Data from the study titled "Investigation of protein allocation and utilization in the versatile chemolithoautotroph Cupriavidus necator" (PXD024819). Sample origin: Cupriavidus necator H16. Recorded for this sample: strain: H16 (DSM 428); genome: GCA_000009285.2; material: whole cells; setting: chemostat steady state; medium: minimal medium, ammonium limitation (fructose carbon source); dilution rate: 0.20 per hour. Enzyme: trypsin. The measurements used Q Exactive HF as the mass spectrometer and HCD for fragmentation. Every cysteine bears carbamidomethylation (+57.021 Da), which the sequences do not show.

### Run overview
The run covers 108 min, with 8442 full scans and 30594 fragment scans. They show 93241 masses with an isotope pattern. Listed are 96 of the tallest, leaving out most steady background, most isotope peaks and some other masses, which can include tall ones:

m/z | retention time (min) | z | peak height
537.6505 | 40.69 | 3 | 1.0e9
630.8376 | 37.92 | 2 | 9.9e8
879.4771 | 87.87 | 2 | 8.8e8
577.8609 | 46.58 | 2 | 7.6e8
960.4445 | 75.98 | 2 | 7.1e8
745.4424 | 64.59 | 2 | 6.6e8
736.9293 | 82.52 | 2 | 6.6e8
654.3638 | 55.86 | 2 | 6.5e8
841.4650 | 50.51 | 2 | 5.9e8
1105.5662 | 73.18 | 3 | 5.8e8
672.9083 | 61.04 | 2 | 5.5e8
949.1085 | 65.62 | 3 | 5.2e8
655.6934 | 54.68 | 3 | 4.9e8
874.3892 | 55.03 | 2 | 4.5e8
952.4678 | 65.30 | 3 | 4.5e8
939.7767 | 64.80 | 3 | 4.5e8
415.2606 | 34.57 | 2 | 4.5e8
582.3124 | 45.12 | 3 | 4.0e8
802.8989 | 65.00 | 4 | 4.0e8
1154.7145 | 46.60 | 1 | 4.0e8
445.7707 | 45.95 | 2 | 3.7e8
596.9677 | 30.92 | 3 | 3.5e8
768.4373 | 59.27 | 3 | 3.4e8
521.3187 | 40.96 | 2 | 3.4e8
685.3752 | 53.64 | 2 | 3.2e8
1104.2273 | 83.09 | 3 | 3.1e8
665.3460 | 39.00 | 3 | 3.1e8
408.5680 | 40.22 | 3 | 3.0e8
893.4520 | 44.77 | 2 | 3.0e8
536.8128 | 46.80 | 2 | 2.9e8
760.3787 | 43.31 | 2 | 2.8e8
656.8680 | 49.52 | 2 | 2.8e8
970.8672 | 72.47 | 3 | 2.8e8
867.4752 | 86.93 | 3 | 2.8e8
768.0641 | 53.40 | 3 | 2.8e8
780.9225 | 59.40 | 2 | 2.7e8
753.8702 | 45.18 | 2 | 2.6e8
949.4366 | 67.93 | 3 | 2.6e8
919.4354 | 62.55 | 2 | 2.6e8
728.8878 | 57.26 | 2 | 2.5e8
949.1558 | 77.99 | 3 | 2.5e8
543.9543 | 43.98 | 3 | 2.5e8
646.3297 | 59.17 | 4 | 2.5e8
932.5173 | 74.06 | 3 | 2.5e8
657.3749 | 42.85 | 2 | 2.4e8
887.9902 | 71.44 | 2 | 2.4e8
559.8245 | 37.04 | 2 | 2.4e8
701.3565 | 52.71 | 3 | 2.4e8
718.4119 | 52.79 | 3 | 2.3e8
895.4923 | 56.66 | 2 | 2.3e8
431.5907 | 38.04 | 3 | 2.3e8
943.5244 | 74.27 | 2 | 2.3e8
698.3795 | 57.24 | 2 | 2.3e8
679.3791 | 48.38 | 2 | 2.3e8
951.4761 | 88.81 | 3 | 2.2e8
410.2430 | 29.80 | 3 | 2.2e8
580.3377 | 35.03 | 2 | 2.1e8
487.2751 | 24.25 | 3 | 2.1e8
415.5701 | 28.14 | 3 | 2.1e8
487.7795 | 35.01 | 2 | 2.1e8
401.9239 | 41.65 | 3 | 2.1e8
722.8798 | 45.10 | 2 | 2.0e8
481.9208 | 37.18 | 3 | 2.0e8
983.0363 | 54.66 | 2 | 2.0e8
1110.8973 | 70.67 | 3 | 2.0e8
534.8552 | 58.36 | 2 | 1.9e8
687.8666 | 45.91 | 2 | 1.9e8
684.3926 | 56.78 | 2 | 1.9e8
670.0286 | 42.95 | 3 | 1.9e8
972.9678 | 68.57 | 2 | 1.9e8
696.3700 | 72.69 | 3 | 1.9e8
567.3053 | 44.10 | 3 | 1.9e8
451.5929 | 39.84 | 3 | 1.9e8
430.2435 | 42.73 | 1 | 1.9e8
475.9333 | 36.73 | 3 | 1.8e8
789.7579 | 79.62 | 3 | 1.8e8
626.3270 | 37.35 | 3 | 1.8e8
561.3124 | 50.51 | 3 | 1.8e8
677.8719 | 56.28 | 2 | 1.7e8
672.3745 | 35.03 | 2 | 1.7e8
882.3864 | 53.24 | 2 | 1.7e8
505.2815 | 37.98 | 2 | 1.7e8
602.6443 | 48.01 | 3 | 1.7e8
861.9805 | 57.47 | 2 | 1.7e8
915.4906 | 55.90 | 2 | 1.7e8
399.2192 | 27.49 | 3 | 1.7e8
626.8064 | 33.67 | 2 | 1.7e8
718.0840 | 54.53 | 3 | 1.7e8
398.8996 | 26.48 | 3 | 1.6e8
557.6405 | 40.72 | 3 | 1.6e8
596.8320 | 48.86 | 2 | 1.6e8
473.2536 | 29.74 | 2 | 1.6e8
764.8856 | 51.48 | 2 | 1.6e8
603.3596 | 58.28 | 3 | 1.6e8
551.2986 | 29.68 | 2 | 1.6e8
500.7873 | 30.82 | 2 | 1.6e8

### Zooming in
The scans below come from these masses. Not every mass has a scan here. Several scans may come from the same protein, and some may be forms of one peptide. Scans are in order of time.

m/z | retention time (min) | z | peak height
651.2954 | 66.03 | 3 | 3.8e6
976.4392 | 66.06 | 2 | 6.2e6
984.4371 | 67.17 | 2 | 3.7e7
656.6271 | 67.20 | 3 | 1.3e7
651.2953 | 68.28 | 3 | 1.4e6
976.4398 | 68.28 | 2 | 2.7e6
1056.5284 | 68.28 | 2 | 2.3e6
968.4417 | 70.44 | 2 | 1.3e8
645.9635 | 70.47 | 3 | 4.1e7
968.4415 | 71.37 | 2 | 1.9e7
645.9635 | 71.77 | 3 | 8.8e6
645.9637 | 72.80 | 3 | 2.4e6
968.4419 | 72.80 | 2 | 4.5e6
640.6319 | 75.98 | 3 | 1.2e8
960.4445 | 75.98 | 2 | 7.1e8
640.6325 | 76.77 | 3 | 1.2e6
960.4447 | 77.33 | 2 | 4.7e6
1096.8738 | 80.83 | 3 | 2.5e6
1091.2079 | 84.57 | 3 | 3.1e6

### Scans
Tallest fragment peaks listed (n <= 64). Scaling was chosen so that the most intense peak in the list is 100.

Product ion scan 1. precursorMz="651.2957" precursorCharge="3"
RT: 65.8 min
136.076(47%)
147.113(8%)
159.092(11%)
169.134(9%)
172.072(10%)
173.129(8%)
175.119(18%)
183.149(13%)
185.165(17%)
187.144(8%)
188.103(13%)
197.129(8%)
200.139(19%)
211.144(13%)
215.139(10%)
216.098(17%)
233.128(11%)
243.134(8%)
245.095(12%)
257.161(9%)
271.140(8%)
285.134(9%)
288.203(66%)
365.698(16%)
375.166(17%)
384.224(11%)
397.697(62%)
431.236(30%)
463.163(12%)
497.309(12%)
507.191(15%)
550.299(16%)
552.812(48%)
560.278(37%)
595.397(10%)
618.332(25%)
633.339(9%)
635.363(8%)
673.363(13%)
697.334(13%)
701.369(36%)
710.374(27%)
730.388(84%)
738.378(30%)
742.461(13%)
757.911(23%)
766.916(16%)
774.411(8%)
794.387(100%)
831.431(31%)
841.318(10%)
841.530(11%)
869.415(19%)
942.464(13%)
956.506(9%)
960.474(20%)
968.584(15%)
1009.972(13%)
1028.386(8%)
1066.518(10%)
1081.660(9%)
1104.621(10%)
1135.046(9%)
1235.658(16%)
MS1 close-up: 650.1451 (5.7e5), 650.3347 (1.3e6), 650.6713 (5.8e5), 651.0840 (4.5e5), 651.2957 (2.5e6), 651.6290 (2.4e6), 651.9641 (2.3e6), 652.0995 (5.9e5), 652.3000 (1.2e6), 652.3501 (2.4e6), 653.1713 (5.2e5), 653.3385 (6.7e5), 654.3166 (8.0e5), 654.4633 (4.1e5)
Labelled peaks: 175.119 = y1 +R | 288.203 = y2 +L | 550.299 = y4 +FD | 697.334 = y5 +M[Oxidation] | 794.387 = y6 +P | 397.697 = y6²⁺ | 216.098 = b2 +NT | 841.318 = b6 | 633.339 = y5-CH4SO | 730.388 = y6-CH4SO | 365.698 = y6-CH4SO²⁺ | 1028.386 = b8-NH3 | 188.103 = a2 | 463.163 = WEM[Oxidation] internal | 507.191 = PM[Oxidation]FD internal | 136.076 = imm(Y) | 159.092 = imm(W)
Candidate: NTYWEM[Oxidation]FGLPM[Oxidation]FDLR
Confidence in the match: secure
Not ruled out: nothing close
From: Ribulose bisphosphate carboxylase small subunit, plasmid (cbbS, Q59102)
Further peaks fit a co-eluting peptide: LRIDHILQDMPSLIEGTLEGAQR (4+, m/z 652.10): 431.236 = y4 | 560.278 = y5 | 635.363 = b5 | 673.363 = y6 | 774.411 = y7 | 831.431 = y8 | 960.474 = y9 | 1104.621 = b9 | 1235.658 = b10

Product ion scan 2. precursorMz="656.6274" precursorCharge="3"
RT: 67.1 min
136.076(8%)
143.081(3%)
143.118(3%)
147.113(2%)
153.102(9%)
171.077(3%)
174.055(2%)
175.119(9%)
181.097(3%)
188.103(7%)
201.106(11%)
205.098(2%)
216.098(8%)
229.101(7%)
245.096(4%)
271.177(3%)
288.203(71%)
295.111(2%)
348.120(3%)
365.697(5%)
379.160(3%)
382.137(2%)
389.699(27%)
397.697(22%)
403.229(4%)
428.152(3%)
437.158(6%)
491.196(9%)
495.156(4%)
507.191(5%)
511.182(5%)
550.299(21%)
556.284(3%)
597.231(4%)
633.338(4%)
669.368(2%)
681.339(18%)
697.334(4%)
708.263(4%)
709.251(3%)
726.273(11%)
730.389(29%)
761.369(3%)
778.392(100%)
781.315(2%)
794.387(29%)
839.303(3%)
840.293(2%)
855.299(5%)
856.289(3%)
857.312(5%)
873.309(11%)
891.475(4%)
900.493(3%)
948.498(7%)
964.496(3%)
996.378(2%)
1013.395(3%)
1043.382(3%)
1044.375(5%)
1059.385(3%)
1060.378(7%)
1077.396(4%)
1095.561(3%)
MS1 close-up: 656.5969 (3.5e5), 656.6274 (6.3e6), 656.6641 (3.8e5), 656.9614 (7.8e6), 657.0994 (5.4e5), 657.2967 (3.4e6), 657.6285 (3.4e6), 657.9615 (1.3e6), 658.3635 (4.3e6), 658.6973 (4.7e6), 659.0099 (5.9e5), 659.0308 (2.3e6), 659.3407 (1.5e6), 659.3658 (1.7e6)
Compared with scan 1, the neutral mass is about 16.00 Da heavier. Recurring here: scan 1's b2, y1, y2 and y4.
Labelled peaks: 175.119 = y1 +R | 288.203 = y2 +L | 403.229 = y3 +D | 550.299 = y4 +F | 681.339 = y5 +M | 778.392 = y6 +P | 389.699 = y6²⁺ | 891.475 = y7 +L | 948.498 = y8 +G | 1095.561 = y9 +F | 216.098 = b2 +NT | 379.160 = b3 +Y | 597.231 = b4 +W[Dioxidation] | 726.273 = b5 +E | 873.309 = b6 +M[Oxidation] | 1077.396 = b8 +FG | 271.177 = y2-NH3 | 761.369 = y6-NH3 | 708.263 = b5-H2O | 709.251 = b5-NH3 | 855.299 = b6-H2O | 856.289 = b6-NH3 | 1013.395 = b8-CH4SO | 1059.385 = b8-H2O | 1060.378 = b8-NH3 | 188.103 = a2 | 201.106 = PM-CO internal | 205.098 = FG internal | 229.101 = PM internal | 295.111 = M[Oxidation]F internal | 348.120 = W[Dioxidation]E internal | 382.137 = YW[Dioxidation] internal | 491.196 = PMFD internal | 495.156 = W[Dioxidation]EM[Oxidation] internal | 511.182 = YW[Dioxidation]E internal | 136.076 = imm(Y)
Candidate: NTYW[Dioxidation]EM[Oxidation]FGLPMFDLR
Confidence in the match: probable
Not ruled out: nothing close
From: Ribulose bisphosphate carboxylase small subunit, plasmid (cbbS, Q59102)

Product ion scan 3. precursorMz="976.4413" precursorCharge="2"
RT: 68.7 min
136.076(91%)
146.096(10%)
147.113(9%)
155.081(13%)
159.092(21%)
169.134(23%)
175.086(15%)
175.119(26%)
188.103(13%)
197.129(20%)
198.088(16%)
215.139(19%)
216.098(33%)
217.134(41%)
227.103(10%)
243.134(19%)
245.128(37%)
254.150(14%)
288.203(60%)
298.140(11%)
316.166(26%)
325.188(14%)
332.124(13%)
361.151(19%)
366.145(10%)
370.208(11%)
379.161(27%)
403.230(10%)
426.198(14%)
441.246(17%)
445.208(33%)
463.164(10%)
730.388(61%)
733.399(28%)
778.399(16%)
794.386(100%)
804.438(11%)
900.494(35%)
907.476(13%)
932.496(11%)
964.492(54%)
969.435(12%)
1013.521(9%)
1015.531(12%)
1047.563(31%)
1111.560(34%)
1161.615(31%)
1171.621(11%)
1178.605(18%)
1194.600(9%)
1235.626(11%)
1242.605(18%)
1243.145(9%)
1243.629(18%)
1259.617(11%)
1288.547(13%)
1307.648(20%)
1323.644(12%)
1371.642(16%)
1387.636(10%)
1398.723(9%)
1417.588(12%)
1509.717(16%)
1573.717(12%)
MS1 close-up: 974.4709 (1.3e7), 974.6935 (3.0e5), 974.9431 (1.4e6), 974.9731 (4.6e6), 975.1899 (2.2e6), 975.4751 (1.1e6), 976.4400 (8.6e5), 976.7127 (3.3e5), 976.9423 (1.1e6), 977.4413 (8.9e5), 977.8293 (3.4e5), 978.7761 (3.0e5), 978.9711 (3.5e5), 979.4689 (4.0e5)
The same neutral mass as scan 1, at another charge, but 3 min later. Shared peaks include that scan's b2, y1, y2 and y6.
Labelled peaks: 175.119 = y1 +R | 288.203 = y2 +L | 403.230 = y3 +D | 794.386 = y6 +PM[Oxidation]F | 907.476 = y7 +L | 964.492 = y8 +G | 1111.560 = y9 +F | 1387.636 = y11 +EM[Oxidation] | 1573.717 = y12 +W | 216.098 = b2 +NT | 379.161 = b3 +Y | 730.388 = y6-CH4SO | 900.494 = y8-CH4SO | 1047.563 = y9-CH4SO | 1194.600 = y10-CH4SO | 1323.644 = y11-CH4SO | 1509.717 = y12-CH4SO | 198.088 = b2-H2O | 361.151 = b3-H2O | 188.103 = a2 | 463.164 = WEM[Oxidation] internal | 136.076 = imm(Y) | 159.092 = imm(W)
Candidate: NTYWEM[Oxidation]FGLPM[Oxidation]FDLR
Confidence in the match: probable
Not ruled out: nothing close
From: Ribulose bisphosphate carboxylase small subunit, plasmid (cbbS, Q59102)

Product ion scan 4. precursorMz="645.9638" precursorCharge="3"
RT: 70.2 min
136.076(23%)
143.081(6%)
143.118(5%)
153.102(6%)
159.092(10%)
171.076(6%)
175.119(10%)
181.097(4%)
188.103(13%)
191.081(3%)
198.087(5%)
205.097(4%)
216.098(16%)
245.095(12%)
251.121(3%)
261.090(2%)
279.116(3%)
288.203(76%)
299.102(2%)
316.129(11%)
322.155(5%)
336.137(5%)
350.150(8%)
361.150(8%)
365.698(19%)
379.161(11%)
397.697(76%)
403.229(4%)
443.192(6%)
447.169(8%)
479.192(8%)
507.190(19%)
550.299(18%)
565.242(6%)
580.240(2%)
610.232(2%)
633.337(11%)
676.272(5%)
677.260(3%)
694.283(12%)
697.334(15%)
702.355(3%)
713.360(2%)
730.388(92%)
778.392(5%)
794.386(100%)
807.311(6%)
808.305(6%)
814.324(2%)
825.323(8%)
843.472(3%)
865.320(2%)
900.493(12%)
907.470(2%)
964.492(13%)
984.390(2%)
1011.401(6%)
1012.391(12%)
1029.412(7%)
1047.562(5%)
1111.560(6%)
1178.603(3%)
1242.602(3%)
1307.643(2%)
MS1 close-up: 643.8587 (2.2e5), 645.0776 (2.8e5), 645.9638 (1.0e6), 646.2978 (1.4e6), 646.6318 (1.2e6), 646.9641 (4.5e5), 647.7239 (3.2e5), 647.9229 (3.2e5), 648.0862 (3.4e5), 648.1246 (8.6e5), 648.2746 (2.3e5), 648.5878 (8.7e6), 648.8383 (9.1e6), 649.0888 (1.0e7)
Compared with scan 1, this peptide measures about 16.00 Da lighter. Recurring here: that scan's b2, y1, y2, y4, y5, y6 and y6²⁺. Moved by the same mass: scan 1's b6 to 825.323.
Labelled peaks: 175.119 = y1 +R | 288.203 = y2 +L | 403.229 = y3 +D | 550.299 = y4 +F | 697.334 = y5 +M[Oxidation] | 794.386 = y6 +P | 397.697 = y6²⁺ | 907.470 = y7 +L | 964.492 = y8 +G | 1111.560 = y9 +F | 1242.602 = y10 +M | 216.098 = b2 +NT | 379.161 = b3 +Y | 565.242 = b4 +W | 694.283 = b5 +E | 825.323 = b6 +M | 1029.412 = b8 +FG | 633.337 = y5-CH4SO | 730.388 = y6-CH4SO | 365.698 = y6-CH4SO²⁺ | 843.472 = y7-CH4SO | 900.493 = y8-CH4SO | 1047.562 = y9-CH4SO | 1178.603 = y10-CH4SO | 1307.643 = y11-CH4SO | 198.087 = b2-H2O | 361.150 = b3-H2O | 676.272 = b5-H2O | 677.260 = b5-NH3 | 807.311 = b6-H2O | 1011.401 = b8-H2O | 1012.391 = b8-NH3 | 188.103 = a2 | 205.097 = FG internal | 245.095 = PM[Oxidation] internal | 251.121 = MF-CO internal | 261.090 = EM internal | 279.116 = MF internal | 316.129 = WE internal | 322.155 = YW-CO internal | 336.137 = MFG internal | 350.150 = YW internal | 447.169 = WEM internal | 479.192 = YWE internal | 507.190 = PM[Oxidation]FD internal | 580.240 = TYWE internal | 610.232 = YWEM internal | 136.076 = imm(Y) | 159.092 = imm(W)
Candidate: NTYWEMFGLPM[Oxidation]FDLR
Confidence in the match: secure
Not ruled out: nothing close
From: Ribulose bisphosphate carboxylase small subunit, plasmid (cbbS, Q59102)

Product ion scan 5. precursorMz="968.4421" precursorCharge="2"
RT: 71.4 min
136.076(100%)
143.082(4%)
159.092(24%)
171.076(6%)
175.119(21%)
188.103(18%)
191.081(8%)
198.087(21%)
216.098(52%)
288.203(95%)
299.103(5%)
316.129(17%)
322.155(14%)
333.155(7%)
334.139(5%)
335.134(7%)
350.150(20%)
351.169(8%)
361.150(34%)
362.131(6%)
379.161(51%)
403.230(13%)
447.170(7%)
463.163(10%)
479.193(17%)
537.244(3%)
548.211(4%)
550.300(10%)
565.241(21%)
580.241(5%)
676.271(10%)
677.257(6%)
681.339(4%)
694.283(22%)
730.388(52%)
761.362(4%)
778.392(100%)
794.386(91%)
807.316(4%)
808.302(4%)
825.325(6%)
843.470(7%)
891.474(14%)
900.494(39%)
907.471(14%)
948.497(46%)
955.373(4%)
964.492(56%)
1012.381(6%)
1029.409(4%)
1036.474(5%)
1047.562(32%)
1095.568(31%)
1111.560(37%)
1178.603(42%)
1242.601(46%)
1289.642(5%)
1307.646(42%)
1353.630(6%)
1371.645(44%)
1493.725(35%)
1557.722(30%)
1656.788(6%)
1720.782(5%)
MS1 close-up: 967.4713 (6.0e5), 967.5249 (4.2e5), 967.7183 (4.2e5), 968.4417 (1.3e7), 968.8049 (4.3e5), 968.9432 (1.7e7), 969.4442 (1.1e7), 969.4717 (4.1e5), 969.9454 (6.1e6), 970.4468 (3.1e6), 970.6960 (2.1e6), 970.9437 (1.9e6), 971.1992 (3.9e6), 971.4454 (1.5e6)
The same neutral mass as scan 4, at another charge. Recurring here: scan 4's y2, y3, y4, y6, y7, y8, y9 and y10.
Labelled peaks: 175.119 = y1 +R | 288.203 = y2 +L | 403.230 = y3 +D | 550.300 = y4 +F | 794.386 = y6 +PM[Oxidation] | 907.471 = y7 +L | 964.492 = y8 +G | 1111.560 = y9 +F | 1242.601 = y10 +M | 1371.645 = y11 +E | 1557.722 = y12 +W | 1720.782 = y13 +Y | 216.098 = b2 +NT | 379.161 = b3 +Y | 565.241 = b4 +W | 694.283 = b5 +E | 825.325 = b6 +M | 1029.409 = b8 +FG | 730.388 = y6-CH4SO | 843.470 = y7-CH4SO | 900.494 = y8-CH4SO | 1047.562 = y9-CH4SO | 1178.603 = y10-CH4SO | 1307.646 = y11-CH4SO | 1353.630 = y11-H2O | 1493.725 = y12-CH4SO | 1656.788 = y13-CH4SO | 198.087 = b2-H2O | 361.150 = b3-H2O | 362.131 = b3-NH3 | 548.211 = b4-NH3 | 676.271 = b5-H2O | 677.257 = b5-NH3 | 807.316 = b6-H2O | 808.302 = b6-NH3 | 955.373 = b7-NH3 | 1012.381 = b8-NH3 | 188.103 = a2 | 351.169 = a3 | 537.244 = a4 | 316.129 = WE internal | 322.155 = YW-CO internal | 350.150 = YW internal | 447.170 = WEM internal | 479.193 = YWE internal | 580.241 = TYWE internal | 136.076 = imm(Y) | 159.092 = imm(W)
Candidate: NTYWEMFGLPM[Oxidation]FDLR
Confidence in the match: secure
Not ruled out: nothing close
From: Ribulose bisphosphate carboxylase small subunit, plasmid (cbbS, Q59102)

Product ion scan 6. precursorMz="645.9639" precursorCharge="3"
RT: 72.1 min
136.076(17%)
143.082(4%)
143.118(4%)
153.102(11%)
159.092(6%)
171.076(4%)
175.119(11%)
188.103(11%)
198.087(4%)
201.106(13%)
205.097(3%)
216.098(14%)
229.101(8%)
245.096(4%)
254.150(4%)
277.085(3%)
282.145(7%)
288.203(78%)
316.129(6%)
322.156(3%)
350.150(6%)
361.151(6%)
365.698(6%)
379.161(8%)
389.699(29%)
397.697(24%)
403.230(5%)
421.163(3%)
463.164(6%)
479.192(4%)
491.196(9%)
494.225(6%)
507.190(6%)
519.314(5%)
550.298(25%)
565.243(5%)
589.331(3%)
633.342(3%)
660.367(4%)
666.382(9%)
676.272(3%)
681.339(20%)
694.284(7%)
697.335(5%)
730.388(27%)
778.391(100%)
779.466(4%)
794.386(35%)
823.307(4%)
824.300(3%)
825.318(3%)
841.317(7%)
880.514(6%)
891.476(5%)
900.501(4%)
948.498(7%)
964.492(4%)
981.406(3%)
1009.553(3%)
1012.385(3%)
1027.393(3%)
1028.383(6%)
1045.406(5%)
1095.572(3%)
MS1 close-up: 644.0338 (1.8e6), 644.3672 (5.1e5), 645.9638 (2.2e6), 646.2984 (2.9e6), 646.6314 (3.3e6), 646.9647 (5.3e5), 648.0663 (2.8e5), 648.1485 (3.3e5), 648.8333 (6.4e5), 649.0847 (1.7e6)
The same neutral mass as scan 5, in a different charge state. A modification may sit on another residue here, which would move the fragments between the two sites. Recurring here: scan 5's b2, b3, b4, b5, y1, y2, y3 and y4.
Labelled peaks: 175.119 = y1 +R | 288.203 = y2 +L | 403.230 = y3 +D | 550.298 = y4 +F | 681.339 = y5 +M | 778.391 = y6 +P | 389.699 = y6²⁺ | 891.476 = y7 +L | 948.498 = y8 +G | 1095.572 = y9 +F | 216.098 = b2 +NT | 379.161 = b3 +Y | 565.243 = b4 +W | 694.284 = b5 +E | 841.317 = b6 +M[Oxidation] | 1045.406 = b8 +FG | 198.087 = b2-H2O | 361.151 = b3-H2O | 676.272 = b5-H2O | 823.307 = b6-H2O | 824.300 = b6-NH3 | 981.406 = b8-CH4SO | 1027.393 = b8-H2O | 1028.383 = b8-NH3 | 188.103 = a2 | 201.106 = PM-CO internal | 205.097 = FG internal | 229.101 = PM internal | 277.085 = EM[Oxidation] internal | 316.129 = WE internal | 322.156 = YW-CO internal | 350.150 = YW internal | 463.164 = WEM[Oxidation] internal | 479.192 = YWE internal | 491.196 = PMFD internal | 136.076 = imm(Y) | 159.092 = imm(W)
Candidate: NTYWEM[Oxidation]FGLPMFDLR
Confidence in the match: secure
Not ruled out: nothing close
From: Ribulose bisphosphate carboxylase small subunit, plasmid (cbbS, Q59102)

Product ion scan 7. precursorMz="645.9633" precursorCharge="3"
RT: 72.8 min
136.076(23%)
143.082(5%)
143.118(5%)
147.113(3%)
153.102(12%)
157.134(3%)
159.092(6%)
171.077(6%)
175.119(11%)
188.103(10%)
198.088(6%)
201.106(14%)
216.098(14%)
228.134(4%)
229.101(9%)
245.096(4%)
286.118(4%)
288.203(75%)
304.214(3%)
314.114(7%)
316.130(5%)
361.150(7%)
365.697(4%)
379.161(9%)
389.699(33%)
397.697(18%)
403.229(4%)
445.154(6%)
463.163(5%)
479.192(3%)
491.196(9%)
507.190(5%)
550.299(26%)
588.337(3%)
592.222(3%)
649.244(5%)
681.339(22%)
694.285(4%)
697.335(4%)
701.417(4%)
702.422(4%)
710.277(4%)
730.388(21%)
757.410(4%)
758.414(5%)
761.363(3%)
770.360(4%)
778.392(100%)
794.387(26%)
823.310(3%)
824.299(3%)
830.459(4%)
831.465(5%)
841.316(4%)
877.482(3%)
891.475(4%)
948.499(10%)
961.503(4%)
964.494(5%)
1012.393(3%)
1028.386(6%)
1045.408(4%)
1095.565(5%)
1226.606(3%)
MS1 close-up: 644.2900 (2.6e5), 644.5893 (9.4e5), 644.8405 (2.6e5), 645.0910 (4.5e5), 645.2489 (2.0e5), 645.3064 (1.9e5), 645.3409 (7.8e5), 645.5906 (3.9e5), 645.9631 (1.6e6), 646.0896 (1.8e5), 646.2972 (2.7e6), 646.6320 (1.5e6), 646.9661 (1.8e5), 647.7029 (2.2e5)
The same precursor as scan 4, but 3 min later. A modification may sit on another residue here, which would move the fragments between the two sites. Recurring here: that scan's b2, b3, b5, y1, y2, y3 and y4.
Labelled peaks: 175.119 = y1 +R | 288.203 = y2 +L | 403.229 = y3 +D | 550.299 = y4 +F | 681.339 = y5 +M | 778.392 = y6 +P | 389.699 = y6²⁺ | 891.475 = y7 +L | 948.499 = y8 +G | 1095.565 = y9 +F | 216.098 = b2 +NT | 379.161 = b3 +Y | 694.285 = b5 +WE | 841.316 = b6 +M[Oxidation] | 1045.408 = b8 +FG | 761.363 = y6-NH3 | 770.360 = y12-H2O²⁺ | 198.088 = b2-H2O | 361.150 = b3-H2O | 823.310 = b6-H2O | 824.299 = b6-NH3 | 1028.386 = b8-NH3 | 188.103 = a2 | 201.106 = PM-CO internal | 229.101 = PM internal | 316.130 = WE internal | 445.154 = WEM[Oxidation]-H2O internal | 463.163 = WEM[Oxidation] internal | 479.192 = YWE internal | 491.196 = PMFD internal | 136.076 = imm(Y) | 159.092 = imm(W)
Candidate: NTYWEM[Oxidation]FGLPMFDLR
Confidence in the match: secure
Not ruled out: nothing close
From: Ribulose bisphosphate carboxylase small subunit, plasmid (cbbS, Q59102)

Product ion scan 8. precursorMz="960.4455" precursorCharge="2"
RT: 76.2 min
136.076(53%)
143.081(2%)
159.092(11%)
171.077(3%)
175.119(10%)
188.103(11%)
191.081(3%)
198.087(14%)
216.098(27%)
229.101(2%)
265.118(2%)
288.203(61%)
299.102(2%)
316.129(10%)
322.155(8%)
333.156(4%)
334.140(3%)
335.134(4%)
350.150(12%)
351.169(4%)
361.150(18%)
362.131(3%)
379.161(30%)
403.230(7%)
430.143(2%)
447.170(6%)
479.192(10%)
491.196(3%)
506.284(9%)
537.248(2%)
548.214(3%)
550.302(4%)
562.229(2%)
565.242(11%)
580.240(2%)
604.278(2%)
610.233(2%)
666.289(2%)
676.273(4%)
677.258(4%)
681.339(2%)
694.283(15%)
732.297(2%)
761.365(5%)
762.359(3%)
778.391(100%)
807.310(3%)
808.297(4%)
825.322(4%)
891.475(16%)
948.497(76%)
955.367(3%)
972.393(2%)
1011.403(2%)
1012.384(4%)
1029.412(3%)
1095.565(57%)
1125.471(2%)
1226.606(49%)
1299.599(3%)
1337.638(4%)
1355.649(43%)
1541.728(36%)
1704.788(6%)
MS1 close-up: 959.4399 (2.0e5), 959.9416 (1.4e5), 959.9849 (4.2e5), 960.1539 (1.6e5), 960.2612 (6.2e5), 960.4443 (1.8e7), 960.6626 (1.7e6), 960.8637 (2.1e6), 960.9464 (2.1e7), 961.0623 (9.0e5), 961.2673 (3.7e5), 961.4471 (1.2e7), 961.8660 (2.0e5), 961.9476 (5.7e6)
Relative to scan 7, this peptide measures about 15.99 Da lighter. Shared peaks include scan 7's y2, y3, y4, y5, y6, y7, y8 and y9. Shifted by that mass: that scan's b6 to 825.322, b8 to 1029.412.
Labelled peaks: 175.119 = y1 +R | 288.203 = y2 +L | 403.230 = y3 +D | 550.302 = y4 +F | 681.339 = y5 +M | 778.391 = y6 +P | 891.475 = y7 +L | 948.497 = y8 +G | 1095.565 = y9 +F | 1226.606 = y10 +M | 1355.649 = y11 +E | 1541.728 = y12 +W | 1704.788 = y13 +Y | 216.098 = b2 +NT | 379.161 = b3 +Y | 565.242 = b4 +W | 694.283 = b5 +E | 825.322 = b6 +M | 972.393 = b7 +F | 1029.412 = b8 +G | 761.365 = y6-NH3 | 1337.638 = y11-H2O | 762.359 = y12-H2O²⁺ | 198.087 = b2-H2O | 361.150 = b3-H2O | 362.131 = b3-NH3 | 548.214 = b4-NH3 | 676.273 = b5-H2O | 677.258 = b5-NH3 | 807.310 = b6-H2O | 808.297 = b6-NH3 | 955.367 = b7-NH3 | 1011.403 = b8-H2O | 1012.384 = b8-NH3 | 1125.471 = b9-NH3 | 188.103 = a2 | 351.169 = a3 | 537.248 = a4 | 666.289 = a5 | 229.101 = PM internal | 265.118 = TY internal | 316.129 = WE internal | 322.155 = YW-CO internal | 350.150 = YW internal | 447.170 = WEM internal | 479.192 = YWE internal | 491.196 = PMFD internal | 580.240 = TYWE internal | 604.278 = PMFDL internal | 610.233 = YWEM internal | 136.076 = imm(Y) | 159.092 = imm(W)
Candidate: NTYWEMFGLPMFDLR
Confidence in the match: secure
Not ruled out: nothing close
From: Ribulose bisphosphate carboxylase small subunit, plasmid (cbbS, Q59102)

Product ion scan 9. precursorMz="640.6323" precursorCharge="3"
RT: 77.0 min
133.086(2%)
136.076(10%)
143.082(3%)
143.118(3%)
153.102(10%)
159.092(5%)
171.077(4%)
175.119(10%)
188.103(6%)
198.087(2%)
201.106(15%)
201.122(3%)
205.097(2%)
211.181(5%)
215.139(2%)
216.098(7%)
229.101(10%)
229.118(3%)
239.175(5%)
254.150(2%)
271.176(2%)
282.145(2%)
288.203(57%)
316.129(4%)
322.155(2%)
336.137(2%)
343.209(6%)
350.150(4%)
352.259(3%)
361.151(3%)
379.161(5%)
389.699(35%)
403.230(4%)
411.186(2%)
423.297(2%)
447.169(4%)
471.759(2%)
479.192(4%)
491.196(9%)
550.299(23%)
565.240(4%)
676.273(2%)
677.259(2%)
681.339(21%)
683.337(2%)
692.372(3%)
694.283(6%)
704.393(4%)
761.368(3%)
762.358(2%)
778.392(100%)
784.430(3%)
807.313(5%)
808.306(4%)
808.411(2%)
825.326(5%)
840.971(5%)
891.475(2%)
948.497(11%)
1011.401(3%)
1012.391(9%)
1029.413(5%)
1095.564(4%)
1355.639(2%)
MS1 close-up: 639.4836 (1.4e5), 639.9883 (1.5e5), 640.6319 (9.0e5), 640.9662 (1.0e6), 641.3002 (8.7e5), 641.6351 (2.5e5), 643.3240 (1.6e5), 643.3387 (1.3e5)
Same neutral mass as scan 8, at another charge. The peaks in common include scan 8's y3, y4, y5, y6, y7, y8, y9 and y11.
Labelled peaks: 175.119 = y1 +R | 288.203 = y2 +L | 403.230 = y3 +D | 550.299 = y4 +F | 681.339 = y5 +M | 778.392 = y6 +P | 389.699 = y6²⁺ | 891.475 = y7 +L | 948.497 = y8 +G | 1095.564 = y9 +F | 1355.639 = y11 +EM | 216.098 = b2 +NT | 379.161 = b3 +Y | 565.240 = b4 +W | 694.283 = b5 +E | 825.326 = b6 +M | 1029.413 = b8 +FG | 271.176 = y2-NH3 | 761.368 = y6-NH3 | 762.358 = y12-H2O²⁺ | 198.087 = b2-H2O | 361.151 = b3-H2O | 676.273 = b5-H2O | 677.259 = b5-NH3 | 807.313 = b6-H2O | 1011.401 = b8-H2O | 1012.391 = b8-NH3 | 188.103 = a2 | 201.106 = PM-CO internal | 201.122 = DL-CO internal | 205.097 = FG internal | 229.101 = PM internal | 229.118 = DL internal | 316.129 = WE internal | 322.155 = YW-CO internal | 336.137 = MFG internal | 350.150 = YW internal | 447.169 = WEM internal | 479.192 = YWE internal | 491.196 = PMFD internal | 136.076 = imm(Y) | 159.092 = imm(W)
Candidate: NTYWEMFGLPMFDLR
Confidence in the match: secure
Not ruled out: nothing close
From: Ribulose bisphosphate carboxylase small subunit, plasmid (cbbS, Q59102)

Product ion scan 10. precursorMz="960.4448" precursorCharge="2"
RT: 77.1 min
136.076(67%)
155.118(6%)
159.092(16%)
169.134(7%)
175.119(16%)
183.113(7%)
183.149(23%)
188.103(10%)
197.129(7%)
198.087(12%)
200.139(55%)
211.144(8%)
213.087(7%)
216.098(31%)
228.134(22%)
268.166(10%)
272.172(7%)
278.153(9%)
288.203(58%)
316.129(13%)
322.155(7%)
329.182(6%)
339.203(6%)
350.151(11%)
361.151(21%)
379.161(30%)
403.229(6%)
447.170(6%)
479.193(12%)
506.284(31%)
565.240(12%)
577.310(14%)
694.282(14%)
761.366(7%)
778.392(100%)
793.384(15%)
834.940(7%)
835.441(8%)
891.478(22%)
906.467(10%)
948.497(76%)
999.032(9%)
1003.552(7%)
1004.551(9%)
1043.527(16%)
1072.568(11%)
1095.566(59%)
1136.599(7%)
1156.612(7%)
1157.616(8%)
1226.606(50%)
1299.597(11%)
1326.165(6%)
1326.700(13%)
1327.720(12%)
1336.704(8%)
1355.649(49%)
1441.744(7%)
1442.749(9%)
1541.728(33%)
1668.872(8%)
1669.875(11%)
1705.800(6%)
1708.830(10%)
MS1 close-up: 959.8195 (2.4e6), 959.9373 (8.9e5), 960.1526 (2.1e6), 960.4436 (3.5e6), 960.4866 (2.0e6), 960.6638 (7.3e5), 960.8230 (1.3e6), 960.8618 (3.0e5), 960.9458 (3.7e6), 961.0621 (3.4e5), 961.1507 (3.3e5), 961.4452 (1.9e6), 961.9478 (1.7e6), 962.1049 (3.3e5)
Same neutral mass as scan 9, in a different charge state and at about the same time. Recurring here: that scan's y1, y2, y3, y6, y7, y8, y9 and y11.
Labelled peaks: 175.119 = y1 +R | 288.203 = y2 +L | 403.229 = y3 +D | 778.392 = y6 +PMF | 891.478 = y7 +L | 948.497 = y8 +G | 1095.566 = y9 +F | 1226.606 = y10 +M | 1355.649 = y11 +E | 1541.728 = y12 +W | 216.098 = b2 +NT | 379.161 = b3 +Y | 565.240 = b4 +W | 694.282 = b5 +E | 761.366 = y6-NH3 | 198.087 = b2-H2O | 361.151 = b3-H2O | 188.103 = a2 | 183.149 = LP-CO internal | 211.144 = LP internal | 268.166 = GLP internal | 316.129 = WE internal | 322.155 = YW-CO internal | 350.151 = YW internal | 447.170 = WEM internal | 479.193 = YWE internal | 136.076 = imm(Y) | 159.092 = imm(W)
Candidate: NTYWEMFGLPMFDLR
Confidence in the match: secure
Not ruled out: nothing close
From: Ribulose bisphosphate carboxylase small subunit, plasmid (cbbS, Q59102)

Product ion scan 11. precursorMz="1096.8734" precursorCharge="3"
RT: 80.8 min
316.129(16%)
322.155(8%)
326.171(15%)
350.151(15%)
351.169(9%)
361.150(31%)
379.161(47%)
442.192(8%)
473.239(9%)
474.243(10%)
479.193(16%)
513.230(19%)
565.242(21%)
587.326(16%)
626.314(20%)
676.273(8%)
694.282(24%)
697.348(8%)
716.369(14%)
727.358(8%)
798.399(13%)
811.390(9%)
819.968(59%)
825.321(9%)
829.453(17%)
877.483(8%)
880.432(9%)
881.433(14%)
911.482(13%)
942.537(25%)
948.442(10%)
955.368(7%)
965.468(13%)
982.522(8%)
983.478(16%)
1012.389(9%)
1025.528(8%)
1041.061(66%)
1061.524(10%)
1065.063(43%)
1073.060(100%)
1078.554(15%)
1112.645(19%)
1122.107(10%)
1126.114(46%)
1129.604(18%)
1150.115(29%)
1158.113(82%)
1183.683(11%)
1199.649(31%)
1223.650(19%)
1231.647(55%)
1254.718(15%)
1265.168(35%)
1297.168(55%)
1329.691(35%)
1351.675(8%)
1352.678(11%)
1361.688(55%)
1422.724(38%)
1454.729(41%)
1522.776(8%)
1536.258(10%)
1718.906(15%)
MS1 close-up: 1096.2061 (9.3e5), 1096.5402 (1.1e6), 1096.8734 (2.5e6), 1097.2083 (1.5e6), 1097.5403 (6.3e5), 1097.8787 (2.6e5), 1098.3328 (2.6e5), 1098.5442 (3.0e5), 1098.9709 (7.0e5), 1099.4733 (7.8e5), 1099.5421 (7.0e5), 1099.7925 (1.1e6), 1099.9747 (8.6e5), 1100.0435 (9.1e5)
Labelled peaks: 474.243 = y4 | 587.326 = y5 +I | 716.369 = y6 +E | 829.453 = y7 +L | 942.537 = y8 +L | 1112.645 = y10 +GI | 1183.683 = y11 +A | 1254.718 = y12 +A | 819.968 = y15²⁺ +LRD | 877.483 = y16²⁺ +D | 1073.060 = y19²⁺ +PM[Oxidation]F | 1129.604 = y20²⁺ +L | 1158.113 = y21²⁺ +G | 1231.647 = y22²⁺ +F | 1297.168 = y23²⁺ +M | 1361.688 = y24²⁺ +E | 1454.729 = y25²⁺ +W | 1536.258 = y26²⁺ +Y | 379.161 = b3 +NTY | 565.242 = b4 +W | 694.282 = b5 +E | 825.321 = b6 +M | 1041.061 = y19-CH4SO²⁺ | 1126.114 = y21-CH4SO²⁺ | 1199.649 = y22-CH4SO²⁺ | 1265.168 = y23-CH4SO²⁺ | 1329.691 = y24-CH4SO²⁺ | 1352.678 = y24-H2O²⁺ | 1422.724 = y25-CH4SO²⁺ | 361.150 = b3-H2O | 676.273 = b5-H2O | 955.368 = b7-NH3 | 1012.389 = b8-NH3 | 351.169 = a3 | 316.129 = WE internal | 322.155 = YW-CO internal | 350.151 = YW internal | 479.193 = YWE internal
Candidate: NTYWEMFGLPM[Oxidation]FDLRDAAGILLEINNAR isolated at M+2
Confidence in the match: secure
Not ruled out: nothing close
From: Ribulose bisphosphate carboxylase small subunit, plasmid (cbbS, Q59102)

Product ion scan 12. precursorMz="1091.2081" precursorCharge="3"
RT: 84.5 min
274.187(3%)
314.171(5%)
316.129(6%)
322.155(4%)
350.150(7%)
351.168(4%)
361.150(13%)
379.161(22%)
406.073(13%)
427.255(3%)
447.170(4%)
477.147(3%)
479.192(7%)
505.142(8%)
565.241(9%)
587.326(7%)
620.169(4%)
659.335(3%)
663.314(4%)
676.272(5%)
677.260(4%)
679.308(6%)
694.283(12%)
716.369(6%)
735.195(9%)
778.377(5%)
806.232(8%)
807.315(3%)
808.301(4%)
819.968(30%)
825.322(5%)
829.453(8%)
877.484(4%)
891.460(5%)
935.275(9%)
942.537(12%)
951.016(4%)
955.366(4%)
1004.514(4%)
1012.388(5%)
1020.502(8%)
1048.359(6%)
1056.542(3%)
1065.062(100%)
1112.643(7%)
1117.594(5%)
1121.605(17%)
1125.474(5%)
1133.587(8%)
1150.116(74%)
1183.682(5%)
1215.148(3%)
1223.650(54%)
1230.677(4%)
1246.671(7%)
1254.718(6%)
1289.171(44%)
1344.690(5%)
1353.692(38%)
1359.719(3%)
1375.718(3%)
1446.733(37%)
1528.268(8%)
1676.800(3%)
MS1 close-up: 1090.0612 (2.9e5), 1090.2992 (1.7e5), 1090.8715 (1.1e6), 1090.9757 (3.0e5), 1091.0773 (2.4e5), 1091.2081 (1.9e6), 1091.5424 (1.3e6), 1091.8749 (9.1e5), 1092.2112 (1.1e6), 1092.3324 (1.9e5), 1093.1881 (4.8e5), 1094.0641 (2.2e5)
Labelled peaks: 587.326 = y5 | 716.369 = y6 +E | 829.453 = y7 +L | 942.537 = y8 +L | 1112.643 = y10 +GI | 1183.682 = y11 +A | 1254.718 = y12 +A | 819.968 = y15²⁺ +LRD | 877.484 = y16²⁺ +D | 951.016 = y17²⁺ +F | 1065.062 = y19²⁺ +PM | 1121.605 = y20²⁺ +L | 1150.116 = y21²⁺ +G | 1223.650 = y22²⁺ +F | 1289.171 = y23²⁺ +M | 1353.692 = y24²⁺ +E | 1446.733 = y25²⁺ +W | 1528.268 = y26²⁺ +Y | 379.161 = b3 +NTY | 565.241 = b4 +W | 694.283 = b5 +E | 825.322 = b6 +M | 1056.542 = y19-NH3²⁺ | 1344.690 = y24-H2O²⁺ | 361.150 = b3-H2O | 676.272 = b5-H2O | 677.260 = b5-NH3 | 807.315 = b6-H2O | 808.301 = b6-NH3 | 955.366 = b7-NH3 | 1012.388 = b8-NH3 | 1125.474 = b9-NH3 | 351.168 = a3 | 316.129 = WE internal | 322.155 = YW-CO internal | 350.150 = YW internal | 447.170 = WEM internal | 479.192 = YWE internal
Candidate: NTYWEMFGLPMFDLRDAAGILLEINNAR isolated at M+1
Confidence in the match: secure
Not ruled out: nothing close
From: Ribulose bisphosphate carboxylase small subunit, plasmid (cbbS, Q59102)

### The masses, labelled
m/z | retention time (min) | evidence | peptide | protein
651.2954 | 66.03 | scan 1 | NTYWEM[Oxidation]FGLPM[Oxidation]FDLR | cbbS
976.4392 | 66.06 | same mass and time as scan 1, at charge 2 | NTYWEM[Oxidation]FGLPM[Oxidation]FDLR | cbbS
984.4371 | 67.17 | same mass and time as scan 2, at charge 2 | NTYW[Dioxidation]EM[Oxidation]FGLPMFDLR | cbbS
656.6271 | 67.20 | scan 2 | NTYW[Dioxidation]EM[Oxidation]FGLPMFDLR | cbbS
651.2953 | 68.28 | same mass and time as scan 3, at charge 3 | NTYWEM[Oxidation]FGLPM[Oxidation]FDLR | cbbS
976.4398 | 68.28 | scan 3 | NTYWEM[Oxidation]FGLPM[Oxidation]FDLR | cbbS
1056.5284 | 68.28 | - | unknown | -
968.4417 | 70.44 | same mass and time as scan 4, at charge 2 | NTYWEMFGLPM[Oxidation]FDLR | cbbS
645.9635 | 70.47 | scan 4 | NTYWEMFGLPM[Oxidation]FDLR | cbbS
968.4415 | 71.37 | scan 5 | NTYWEMFGLPM[Oxidation]FDLR | cbbS
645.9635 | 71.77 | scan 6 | NTYWEM[Oxidation]FGLPMFDLR | cbbS
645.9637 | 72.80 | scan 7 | NTYWEM[Oxidation]FGLPMFDLR | cbbS
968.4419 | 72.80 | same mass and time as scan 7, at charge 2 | NTYWEM[Oxidation]FGLPMFDLR | cbbS
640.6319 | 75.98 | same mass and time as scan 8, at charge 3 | NTYWEMFGLPMFDLR | cbbS
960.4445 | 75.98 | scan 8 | NTYWEMFGLPMFDLR | cbbS
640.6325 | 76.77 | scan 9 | NTYWEMFGLPMFDLR | cbbS
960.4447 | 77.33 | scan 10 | NTYWEMFGLPMFDLR | cbbS
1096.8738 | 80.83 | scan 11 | NTYWEMFGLPM[Oxidation]FDLRDAAGILLEINNAR isolated at M+2 | cbbS
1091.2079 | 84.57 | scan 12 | NTYWEMFGLPMFDLRDAAGILLEINNAR isolated at M+1 | cbbS

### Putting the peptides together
- Scans 1, 2, 3, 4, 5, 6, 7, 8, 9, 10, 11 and 12: 2 peptides of Ribulose bisphosphate carboxylase small subunit, plasmid (cbbS, Q59102). These scans cover residues 45-72 of its 139 residues.